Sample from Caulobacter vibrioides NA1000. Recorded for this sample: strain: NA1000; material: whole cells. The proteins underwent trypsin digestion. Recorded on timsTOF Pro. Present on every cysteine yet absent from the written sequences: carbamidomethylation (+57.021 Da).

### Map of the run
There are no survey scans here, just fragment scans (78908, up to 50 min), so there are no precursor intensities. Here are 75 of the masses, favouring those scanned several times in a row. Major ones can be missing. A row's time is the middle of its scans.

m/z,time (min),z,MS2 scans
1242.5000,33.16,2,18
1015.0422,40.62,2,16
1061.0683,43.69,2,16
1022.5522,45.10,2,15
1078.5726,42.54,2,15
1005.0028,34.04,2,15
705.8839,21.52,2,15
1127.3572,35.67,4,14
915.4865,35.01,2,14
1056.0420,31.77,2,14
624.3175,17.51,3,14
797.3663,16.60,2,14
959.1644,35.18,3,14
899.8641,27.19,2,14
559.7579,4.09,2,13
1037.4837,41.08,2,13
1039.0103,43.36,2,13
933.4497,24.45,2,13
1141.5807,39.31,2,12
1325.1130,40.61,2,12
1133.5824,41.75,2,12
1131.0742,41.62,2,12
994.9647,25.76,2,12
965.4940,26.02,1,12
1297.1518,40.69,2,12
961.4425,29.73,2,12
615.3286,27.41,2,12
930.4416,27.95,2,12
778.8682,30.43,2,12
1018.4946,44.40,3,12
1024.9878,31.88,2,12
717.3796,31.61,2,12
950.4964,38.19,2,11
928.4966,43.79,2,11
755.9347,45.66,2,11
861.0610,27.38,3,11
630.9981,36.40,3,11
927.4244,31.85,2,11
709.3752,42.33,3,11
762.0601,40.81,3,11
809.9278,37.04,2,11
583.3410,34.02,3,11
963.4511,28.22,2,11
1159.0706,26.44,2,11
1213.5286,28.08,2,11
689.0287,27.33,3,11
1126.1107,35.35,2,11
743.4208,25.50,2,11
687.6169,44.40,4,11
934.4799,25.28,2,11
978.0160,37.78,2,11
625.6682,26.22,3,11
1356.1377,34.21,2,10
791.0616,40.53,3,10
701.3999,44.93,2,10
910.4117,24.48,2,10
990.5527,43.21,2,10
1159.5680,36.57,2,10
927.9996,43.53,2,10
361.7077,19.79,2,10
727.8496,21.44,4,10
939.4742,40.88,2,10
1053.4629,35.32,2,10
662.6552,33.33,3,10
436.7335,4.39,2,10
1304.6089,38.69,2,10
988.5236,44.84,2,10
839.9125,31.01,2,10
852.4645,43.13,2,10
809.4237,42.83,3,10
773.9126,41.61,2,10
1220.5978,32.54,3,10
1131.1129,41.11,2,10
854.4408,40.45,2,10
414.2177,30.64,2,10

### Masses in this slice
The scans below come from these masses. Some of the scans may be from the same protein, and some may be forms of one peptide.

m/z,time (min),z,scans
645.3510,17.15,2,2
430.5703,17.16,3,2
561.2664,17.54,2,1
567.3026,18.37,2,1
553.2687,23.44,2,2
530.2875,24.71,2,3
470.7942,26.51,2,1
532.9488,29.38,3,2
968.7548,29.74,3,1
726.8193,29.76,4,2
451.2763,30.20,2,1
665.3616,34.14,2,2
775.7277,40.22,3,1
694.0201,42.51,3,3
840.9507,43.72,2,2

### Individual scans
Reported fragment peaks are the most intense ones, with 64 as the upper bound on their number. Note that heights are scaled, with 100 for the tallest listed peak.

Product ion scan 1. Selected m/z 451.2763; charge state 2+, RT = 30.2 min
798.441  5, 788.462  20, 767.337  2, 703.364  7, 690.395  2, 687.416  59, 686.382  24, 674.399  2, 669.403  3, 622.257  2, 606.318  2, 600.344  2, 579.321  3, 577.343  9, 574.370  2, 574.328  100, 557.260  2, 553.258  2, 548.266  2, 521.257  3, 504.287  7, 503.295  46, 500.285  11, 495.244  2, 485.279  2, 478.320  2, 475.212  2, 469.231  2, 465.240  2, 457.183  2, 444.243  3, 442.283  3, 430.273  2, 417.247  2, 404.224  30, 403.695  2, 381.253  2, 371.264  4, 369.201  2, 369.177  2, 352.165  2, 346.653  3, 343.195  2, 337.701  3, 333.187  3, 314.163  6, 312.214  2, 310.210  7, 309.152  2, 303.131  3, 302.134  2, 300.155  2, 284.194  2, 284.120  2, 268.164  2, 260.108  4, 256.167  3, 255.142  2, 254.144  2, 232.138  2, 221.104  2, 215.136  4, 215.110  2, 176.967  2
Peak assignments:
ion	m/z
b2	215.136
y2	232.138
internal LAV	284.194
b3-H2O	310.210
y3	333.187
internal AVAT	343.195
b4-H2O	381.253
y4	404.224
y5-H2O	485.279
y5	503.295
y6	574.328
y7-H2O	669.403
y7	687.416
y8	788.462
Hits:
  LTLAVATGR, probability 99%

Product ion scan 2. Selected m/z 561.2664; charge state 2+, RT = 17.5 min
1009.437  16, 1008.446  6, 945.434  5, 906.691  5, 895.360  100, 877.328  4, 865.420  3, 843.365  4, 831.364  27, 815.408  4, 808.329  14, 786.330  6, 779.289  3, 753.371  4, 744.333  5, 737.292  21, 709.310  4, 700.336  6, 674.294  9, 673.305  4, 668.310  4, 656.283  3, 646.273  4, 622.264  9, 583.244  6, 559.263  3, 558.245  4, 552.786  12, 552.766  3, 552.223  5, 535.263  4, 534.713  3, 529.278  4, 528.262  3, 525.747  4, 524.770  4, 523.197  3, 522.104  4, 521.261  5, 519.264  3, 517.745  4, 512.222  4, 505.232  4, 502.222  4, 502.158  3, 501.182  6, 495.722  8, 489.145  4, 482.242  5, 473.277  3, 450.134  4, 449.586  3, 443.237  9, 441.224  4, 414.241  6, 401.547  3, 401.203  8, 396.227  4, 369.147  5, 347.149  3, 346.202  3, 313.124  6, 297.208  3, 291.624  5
Peak assignments:
ion	m/z
y6²⁺	369.147
y4-CH4SO	443.237
y9-H2O²⁺	495.722
y5	622.264
y6	737.292
b7-H2O	744.333
y7	808.329
y8-CH4SO	831.364
y8	895.360
y9	1008.446
Hits:
  ILSADDM[+15.9949]QGR, probability 99%

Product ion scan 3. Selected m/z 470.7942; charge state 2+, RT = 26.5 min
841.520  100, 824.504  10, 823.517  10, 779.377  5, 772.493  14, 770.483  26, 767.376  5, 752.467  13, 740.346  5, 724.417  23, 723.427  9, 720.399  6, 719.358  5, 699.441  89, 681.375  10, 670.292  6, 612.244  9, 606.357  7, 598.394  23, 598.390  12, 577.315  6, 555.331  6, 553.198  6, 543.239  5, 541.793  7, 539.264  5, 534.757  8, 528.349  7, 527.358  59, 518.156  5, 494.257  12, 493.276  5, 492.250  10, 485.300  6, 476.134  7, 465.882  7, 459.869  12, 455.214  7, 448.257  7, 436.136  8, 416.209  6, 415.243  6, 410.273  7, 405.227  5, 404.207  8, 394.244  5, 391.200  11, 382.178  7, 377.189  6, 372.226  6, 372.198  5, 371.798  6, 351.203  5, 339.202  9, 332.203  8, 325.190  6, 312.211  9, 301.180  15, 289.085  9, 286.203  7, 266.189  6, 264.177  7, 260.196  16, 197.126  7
Peak assignments:
ion	m/z
y2	260.196
y5²⁺	264.177
b4-H2O	325.190
internal APVA	339.202
b6-H2O	493.276
y5	527.358
y6	598.394
y7	699.441
y8-H2O	752.467
y8	770.483
y9-H2O	823.517
y9-NH3	824.504
y9	841.520
Hits:
  VAATAPVALK, probability 99%

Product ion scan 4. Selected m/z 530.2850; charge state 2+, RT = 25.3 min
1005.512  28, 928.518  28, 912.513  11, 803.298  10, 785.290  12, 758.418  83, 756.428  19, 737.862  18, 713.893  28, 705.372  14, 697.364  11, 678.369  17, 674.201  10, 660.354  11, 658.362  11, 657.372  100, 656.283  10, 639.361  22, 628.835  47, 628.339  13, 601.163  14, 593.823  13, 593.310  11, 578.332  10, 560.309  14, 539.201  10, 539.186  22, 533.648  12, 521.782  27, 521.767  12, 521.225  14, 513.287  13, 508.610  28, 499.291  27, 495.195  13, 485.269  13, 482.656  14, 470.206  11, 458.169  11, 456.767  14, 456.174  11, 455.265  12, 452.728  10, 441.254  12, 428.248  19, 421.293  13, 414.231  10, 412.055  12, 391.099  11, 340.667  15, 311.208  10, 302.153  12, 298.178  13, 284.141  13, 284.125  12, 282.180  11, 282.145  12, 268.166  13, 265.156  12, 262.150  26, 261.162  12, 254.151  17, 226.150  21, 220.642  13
Peak assignments:
ion	m/z
y2	262.150
y5²⁺	265.156
internal PAV	268.166
b3-H2O	284.141
b3	302.153
precursor-NH3²⁺	521.767
y6-H2O	639.361
y6	657.372
y7	758.418
y9	928.518
Hits:
  MGLTQPAVSR, probability 99%

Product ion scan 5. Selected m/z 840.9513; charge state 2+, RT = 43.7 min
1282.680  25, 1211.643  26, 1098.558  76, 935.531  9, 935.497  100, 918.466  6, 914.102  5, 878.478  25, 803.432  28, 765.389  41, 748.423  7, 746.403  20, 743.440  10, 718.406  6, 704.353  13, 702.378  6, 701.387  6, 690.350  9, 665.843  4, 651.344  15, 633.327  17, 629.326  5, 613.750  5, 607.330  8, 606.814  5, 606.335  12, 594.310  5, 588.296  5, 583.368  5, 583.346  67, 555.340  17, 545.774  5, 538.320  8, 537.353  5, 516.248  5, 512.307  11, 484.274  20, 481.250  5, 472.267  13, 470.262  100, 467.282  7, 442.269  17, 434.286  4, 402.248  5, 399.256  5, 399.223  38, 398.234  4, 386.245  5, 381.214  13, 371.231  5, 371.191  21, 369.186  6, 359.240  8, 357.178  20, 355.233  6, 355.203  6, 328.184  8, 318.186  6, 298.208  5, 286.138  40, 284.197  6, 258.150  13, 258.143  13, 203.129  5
Peak assignments:
ion	m/z
a3	258.143
internal VIA	284.197
b3	286.138
internal DVI	328.184
y3	359.240
a4	371.231
b4-H2O	381.214
b4	399.223
a5	442.269
b5	470.262
b6	583.346
y5	651.344
b7	746.403
y6	765.389
b8	803.432
y7	878.478
y8-NH3	918.466
y8	935.497
y9	1098.558
y10	1211.643
y11	1282.680
Hits:
  ADVIALYGLNYELAR, probability 99%

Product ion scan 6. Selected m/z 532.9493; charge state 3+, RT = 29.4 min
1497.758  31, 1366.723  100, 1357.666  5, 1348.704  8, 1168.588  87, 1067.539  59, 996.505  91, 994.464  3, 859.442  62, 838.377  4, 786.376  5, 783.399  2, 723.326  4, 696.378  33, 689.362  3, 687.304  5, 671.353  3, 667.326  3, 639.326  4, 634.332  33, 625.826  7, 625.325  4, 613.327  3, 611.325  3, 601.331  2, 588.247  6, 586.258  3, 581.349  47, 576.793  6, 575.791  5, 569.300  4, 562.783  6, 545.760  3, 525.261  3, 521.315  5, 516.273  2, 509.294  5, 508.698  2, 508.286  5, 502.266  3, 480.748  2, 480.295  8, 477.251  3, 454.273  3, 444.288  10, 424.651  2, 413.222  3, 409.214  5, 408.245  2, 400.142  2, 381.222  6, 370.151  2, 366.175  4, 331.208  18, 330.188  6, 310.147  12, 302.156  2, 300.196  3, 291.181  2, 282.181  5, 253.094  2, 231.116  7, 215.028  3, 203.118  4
Peak assignments:
ion	m/z
a2	203.118
b2	231.116
internal DH	253.094
y5²⁺	291.181
b3	330.188
y3	331.208
internal DHL	366.175
y4	444.288
y9-H2O²⁺	525.261
y10-H2O²⁺	575.791
y5	581.349
b6	601.331
y11-H2O²⁺	625.325
y11-NH3²⁺	625.826
y11²⁺	634.332
y6	696.378
y7	859.442
y8	996.505
y9	1067.539
y10	1168.588
y12-H2O	1348.704
y12	1366.723
y13	1497.758
Hits:
  VMVVTAHYDHLGVR, probability 99%

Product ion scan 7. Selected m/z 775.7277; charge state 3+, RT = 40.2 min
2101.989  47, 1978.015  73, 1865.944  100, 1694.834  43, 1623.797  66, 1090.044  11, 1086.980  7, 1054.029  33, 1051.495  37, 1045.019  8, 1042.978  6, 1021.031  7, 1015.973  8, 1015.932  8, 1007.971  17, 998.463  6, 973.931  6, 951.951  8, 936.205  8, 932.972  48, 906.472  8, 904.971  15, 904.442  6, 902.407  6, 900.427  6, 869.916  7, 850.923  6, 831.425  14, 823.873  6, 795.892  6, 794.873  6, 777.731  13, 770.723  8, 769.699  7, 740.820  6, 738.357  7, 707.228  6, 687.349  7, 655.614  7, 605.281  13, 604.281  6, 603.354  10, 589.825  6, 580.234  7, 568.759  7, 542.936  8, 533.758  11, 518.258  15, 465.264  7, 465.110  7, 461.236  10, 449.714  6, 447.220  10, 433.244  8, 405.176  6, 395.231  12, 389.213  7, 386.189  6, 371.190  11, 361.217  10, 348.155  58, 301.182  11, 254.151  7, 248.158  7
Peak assignments:
ion	m/z
y2	248.158
internal PVG	254.151
b3	348.155
internal AEIG	371.190
y3	395.231
a4	433.244
b4	461.236
b5	518.258
y17²⁺	932.972
y19-H2O²⁺	1045.019
y19²⁺	1054.029
b20²⁺	1090.044
y14	1623.797
y15	1694.834
y18	1978.015
Hits:
  FAEIGLAPVGDRFEHGFSFTK, probability 90%

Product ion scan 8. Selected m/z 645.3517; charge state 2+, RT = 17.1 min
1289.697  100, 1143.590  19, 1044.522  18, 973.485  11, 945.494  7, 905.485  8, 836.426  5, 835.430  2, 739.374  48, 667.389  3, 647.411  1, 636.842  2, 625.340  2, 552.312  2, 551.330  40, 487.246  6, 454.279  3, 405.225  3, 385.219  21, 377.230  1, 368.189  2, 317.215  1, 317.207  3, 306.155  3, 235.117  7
Peak assignments:
ion	m/z
internal PH	235.117
internal PHA	306.155
y3	317.215
b3-NH3	368.189
b3	385.219
internal PHAV	405.225
y4	454.279
b9²⁺	487.246
y5	551.330
precursor-NH3²⁺	636.842
b7	739.374
b8	836.426
y9	905.485
a9	945.494
b9	973.485
b10	1044.522
b11	1143.590
precursor	1289.697
Hits:
  RLDPAADPHAVK, probability 99%

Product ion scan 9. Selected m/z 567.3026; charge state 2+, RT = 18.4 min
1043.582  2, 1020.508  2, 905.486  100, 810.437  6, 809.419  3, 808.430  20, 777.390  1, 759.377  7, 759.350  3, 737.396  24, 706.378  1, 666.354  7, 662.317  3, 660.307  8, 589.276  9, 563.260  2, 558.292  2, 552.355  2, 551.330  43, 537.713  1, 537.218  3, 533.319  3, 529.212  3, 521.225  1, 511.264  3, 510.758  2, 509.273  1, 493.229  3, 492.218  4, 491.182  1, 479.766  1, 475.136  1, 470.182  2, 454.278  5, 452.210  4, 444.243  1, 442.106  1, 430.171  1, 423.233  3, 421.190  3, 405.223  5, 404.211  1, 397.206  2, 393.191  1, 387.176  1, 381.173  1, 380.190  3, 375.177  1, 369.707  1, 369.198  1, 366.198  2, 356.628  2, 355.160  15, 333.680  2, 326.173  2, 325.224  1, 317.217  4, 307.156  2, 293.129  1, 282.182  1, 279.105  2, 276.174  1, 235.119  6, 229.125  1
Compared with scan 8, this peptide measures about 156.10 Da lighter. Shared peaks include scan 8's y3, y4, y5 and y9.
Peak assignments:
ion	m/z
internal PH	235.119
y5²⁺	276.174
y3	317.217
b3	326.173
y6²⁺	333.680
internal DPAA	355.160
y7²⁺	369.198
b4	397.206
internal PHAV	405.223
y9-H2O²⁺	444.243
internal PAADP	452.210
y4	454.278
y10²⁺	510.758
y10²⁺ M+1	511.264
y5	551.330
precursor-H2O²⁺	558.292
internal PAADPH	589.276
b7-H2O	662.317
y6	666.354
y7	737.396
y8	808.430
y9	905.486
y10	1020.508
Hits:
  LDPAADPHAVK, probability 99%

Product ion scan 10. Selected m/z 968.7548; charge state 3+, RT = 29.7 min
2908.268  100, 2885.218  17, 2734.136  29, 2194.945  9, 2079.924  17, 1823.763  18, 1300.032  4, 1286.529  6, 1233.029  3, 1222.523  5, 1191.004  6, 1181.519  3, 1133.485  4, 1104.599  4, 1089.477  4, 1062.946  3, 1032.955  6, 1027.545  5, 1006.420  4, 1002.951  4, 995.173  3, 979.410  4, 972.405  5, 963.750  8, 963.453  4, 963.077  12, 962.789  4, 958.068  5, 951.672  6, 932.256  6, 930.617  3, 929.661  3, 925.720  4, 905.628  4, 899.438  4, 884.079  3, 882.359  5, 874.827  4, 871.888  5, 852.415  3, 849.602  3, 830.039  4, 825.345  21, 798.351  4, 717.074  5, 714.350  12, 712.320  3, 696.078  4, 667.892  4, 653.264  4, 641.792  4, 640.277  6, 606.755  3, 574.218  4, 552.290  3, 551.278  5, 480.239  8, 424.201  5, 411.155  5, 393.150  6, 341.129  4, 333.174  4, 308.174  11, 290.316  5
Peak assignments:
ion	m/z
b3	308.174
y3	333.174
y4	480.239
y5	551.278
y11²⁺	641.792
y6	714.350
b8	825.345
b9	882.359
precursor-NH3³⁺	963.077
b10	979.410
y17-H2O²⁺	1002.951
b11-H2O	1089.477
y20²⁺	1133.485
y10	1181.519
y21²⁺	1191.004
y22-NH3²⁺	1233.029
b23²⁺	1286.529
y18	2079.924
y19	2194.945
y24	2734.136
Hits:
  LGHDTDADGPQNNWTTQSDHYAFGEK, probability 99%

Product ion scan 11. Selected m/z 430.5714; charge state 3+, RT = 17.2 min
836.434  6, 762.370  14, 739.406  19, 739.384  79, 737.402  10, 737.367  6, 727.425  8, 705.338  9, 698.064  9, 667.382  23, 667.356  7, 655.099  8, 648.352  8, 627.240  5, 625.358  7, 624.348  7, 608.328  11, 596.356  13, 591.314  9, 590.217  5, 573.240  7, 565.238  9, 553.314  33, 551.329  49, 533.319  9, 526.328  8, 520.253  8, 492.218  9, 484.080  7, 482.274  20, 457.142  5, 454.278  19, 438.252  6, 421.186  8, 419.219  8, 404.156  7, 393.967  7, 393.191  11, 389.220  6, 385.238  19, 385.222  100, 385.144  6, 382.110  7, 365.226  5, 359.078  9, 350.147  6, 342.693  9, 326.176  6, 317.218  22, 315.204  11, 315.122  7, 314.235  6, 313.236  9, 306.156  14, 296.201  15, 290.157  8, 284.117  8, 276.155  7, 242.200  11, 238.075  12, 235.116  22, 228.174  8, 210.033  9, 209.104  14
The same neutral mass as scan 8, in a different charge state and at about the same time. Recurring here: scan 8's b3, b7, b8, y3, y4 and y5.
Peak assignments:
ion	m/z
internal HA	209.104
y2-H2O	228.174
a2	242.200
internal PHA	306.156
y3	317.218
internal LDP	326.176
internal DPH	350.147
b3	385.222
internal ADPH	421.186
y4	454.278
b4	482.274
y5	551.329
b5	553.314
a6	596.356
b6	624.348
y6-H2O	648.352
y7	737.402
b7	739.384
b8	836.434
Hits:
  RLDPAADPHAVK, probability 99%

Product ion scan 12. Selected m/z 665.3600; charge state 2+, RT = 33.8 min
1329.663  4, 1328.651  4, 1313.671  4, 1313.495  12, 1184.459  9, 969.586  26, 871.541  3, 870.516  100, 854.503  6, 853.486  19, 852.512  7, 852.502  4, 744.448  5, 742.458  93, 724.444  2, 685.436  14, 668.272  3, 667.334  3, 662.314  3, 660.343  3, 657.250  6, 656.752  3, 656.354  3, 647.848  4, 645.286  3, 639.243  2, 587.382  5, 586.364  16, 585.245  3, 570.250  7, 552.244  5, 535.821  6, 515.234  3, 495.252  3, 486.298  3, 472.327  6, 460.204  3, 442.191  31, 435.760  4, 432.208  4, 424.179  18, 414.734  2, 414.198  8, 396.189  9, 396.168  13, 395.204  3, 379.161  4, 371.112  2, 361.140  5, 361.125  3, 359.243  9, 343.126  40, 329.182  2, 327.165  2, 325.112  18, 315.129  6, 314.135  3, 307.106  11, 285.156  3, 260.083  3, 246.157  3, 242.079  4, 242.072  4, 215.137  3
Peak assignments:
ion	m/z
b3-H2O	242.079
y2	246.157
internal VQG	285.156
internal TVQ	329.182
b4-H2O	343.126
y3	359.243
b4	361.140
a5	432.208
y8²⁺	435.760
b5-H2O	442.191
b5	460.204
y4	472.327
y10²⁺	535.821
b6-H2O	570.250
y5	586.364
b7	645.286
precursor-H2O²⁺	656.354
y6	685.436
y7	742.458
y8-NH3	853.486
y8	870.516
y9	969.586
Hits:
  DGSTVQGVNLIAR, probability 99%

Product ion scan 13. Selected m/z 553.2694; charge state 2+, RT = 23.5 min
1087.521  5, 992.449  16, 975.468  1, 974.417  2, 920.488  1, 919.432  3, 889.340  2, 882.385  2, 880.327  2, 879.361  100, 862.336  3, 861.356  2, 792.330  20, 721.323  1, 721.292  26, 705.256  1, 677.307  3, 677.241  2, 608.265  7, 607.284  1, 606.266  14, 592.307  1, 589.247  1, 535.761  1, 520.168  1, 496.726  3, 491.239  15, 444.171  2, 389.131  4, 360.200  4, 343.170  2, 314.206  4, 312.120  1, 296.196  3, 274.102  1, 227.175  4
Against scan 2, this peptide measures about 15.99 Da lighter. Shifted by that mass: scan 2's y5 to 606.266, y6 to 721.292, y7 to 792.330, y8 to 879.361, y9 to 992.449.
Peak assignments:
ion	m/z
b2	227.175
internal SAD	274.102
b3-H2O	296.196
b3	314.206
y3-NH3	343.170
y3	360.200
internal SADD	389.131
y4	491.239
y9²⁺	496.726
y5	606.266
y6	721.292
y7	792.330
y8-H2O	861.356
y8-NH3	862.336
y8	879.361
y9	992.449
Hits:
  ILSADDMQGR, probability 99%

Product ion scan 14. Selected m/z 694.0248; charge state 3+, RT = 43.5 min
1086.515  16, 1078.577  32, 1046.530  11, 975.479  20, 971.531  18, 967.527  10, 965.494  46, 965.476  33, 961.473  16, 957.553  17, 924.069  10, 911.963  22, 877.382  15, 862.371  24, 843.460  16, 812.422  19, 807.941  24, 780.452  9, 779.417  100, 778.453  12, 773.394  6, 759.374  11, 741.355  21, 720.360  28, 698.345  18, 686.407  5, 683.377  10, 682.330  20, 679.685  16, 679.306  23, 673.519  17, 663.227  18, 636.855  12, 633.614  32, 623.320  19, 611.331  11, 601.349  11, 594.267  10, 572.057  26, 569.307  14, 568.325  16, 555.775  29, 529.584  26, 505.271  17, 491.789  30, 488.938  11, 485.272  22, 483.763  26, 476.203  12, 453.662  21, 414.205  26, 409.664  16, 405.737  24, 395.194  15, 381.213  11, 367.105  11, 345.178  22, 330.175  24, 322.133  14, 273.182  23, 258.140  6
Peak assignments:
ion	m/z
b3	258.140
b4	345.178
y7-H2O²⁺	381.213
y5	611.331
y7	779.417
y17²⁺	911.963
y8	965.494
y9	1078.577
Hits:
  SGLSLGAGDLMIWPAPTHTR, probability 90%

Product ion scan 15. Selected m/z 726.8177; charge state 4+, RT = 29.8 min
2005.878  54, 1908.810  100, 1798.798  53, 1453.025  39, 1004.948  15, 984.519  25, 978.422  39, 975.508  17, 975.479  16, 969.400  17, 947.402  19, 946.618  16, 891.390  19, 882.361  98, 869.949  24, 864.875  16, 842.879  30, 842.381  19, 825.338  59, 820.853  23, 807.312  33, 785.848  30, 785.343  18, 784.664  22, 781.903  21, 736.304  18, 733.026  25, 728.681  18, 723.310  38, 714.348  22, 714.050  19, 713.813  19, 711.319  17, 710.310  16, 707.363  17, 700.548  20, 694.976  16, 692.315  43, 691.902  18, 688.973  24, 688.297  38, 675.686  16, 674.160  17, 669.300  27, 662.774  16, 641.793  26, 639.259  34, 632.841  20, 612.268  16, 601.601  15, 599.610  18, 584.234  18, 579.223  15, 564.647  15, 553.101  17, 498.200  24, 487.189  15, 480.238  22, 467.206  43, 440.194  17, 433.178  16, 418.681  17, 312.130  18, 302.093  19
The same neutral mass as scan 10, in a different charge state and at about the same time. Shared peaks include that scan's b8, b9, y4, y6 and y11²⁺.
Peak assignments:
ion	m/z
y4	480.238
y11²⁺	641.793
y12²⁺	692.315
b7	710.310
y6	714.348
y13²⁺	785.343
y13²⁺ M+1	785.848
b8-H2O	807.312
b8	825.338
y14²⁺	842.381
y14²⁺ M+1	842.879
b9	882.361
y16-NH3	1908.810
y17-NH3	2005.878
Hits:
  LGHDTDADGPQNNWTTQSDHYAFGEK, probability 90%

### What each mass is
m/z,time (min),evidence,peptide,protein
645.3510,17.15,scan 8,RLDPAADPHAVK,Phytoene/squalene synthase family protein (A0A0H3CB12)
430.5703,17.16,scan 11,RLDPAADPHAVK,Phytoene/squalene synthase family protein (A0A0H3CB12)
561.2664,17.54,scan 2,ILSADDM[+15.9949]QGR,Aminopeptidase (A0A0H3CB14)
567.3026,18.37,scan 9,LDPAADPHAVK,Phytoene/squalene synthase family protein (A0A0H3CB12)
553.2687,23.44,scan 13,ILSADDMQGR,Aminopeptidase (A0A0H3CB14)
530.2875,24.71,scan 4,MGLTQPAVSR,LysR-family transcriptional regulator (A0A0H3C8P9)
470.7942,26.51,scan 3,VAATAPVALK,Aminopeptidase (A0A0H3CB14)
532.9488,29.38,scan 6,VMVVTAHYDHLGVR,Aminopeptidase (A0A0H3CB14)
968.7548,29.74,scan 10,LGHDTDADGPQNNWTTQSDHYAFGEK,Aminopeptidase (A0A0H3CB14)
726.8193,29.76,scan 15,LGHDTDADGPQNNWTTQSDHYAFGEK,Aminopeptidase (A0A0H3CB14)
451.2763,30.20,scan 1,LTLAVATGR,Phytoene/squalene synthase family protein (A0A0H3CB12)
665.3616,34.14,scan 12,DGSTVQGVNLIAR,Aminopeptidase (A0A0H3CB14)
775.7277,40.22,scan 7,FAEIGLAPVGDRFEHGFSFTK,Aminopeptidase (A0A0H3CB14)
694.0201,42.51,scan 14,SGLSLGAGDLMIWPAPTHTR,Beta-lactamase family protein (A0A0H3CE61)
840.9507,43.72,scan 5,ADVIALYGLNYELAR,Phytoene/squalene synthase family protein (A0A0H3CB12)

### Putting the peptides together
- Scans 1, 5, 8, 9 and 11: 4 peptides of Phytoene/squalene synthase family protein (CCNA_02066, A0A0H3CB12). These scans cover residues 32-46, 136-147 and 228-236 of its 237 residues.
- Scans 2, 3, 6, 7, 10, 12, 13 and 15: 6 peptides of Aminopeptidase (CCNA_02588, A0A0H3CB14). These scans cover residues 36-45, 63-83, 85-97, 106-119 and 217-252 of its 309 residues.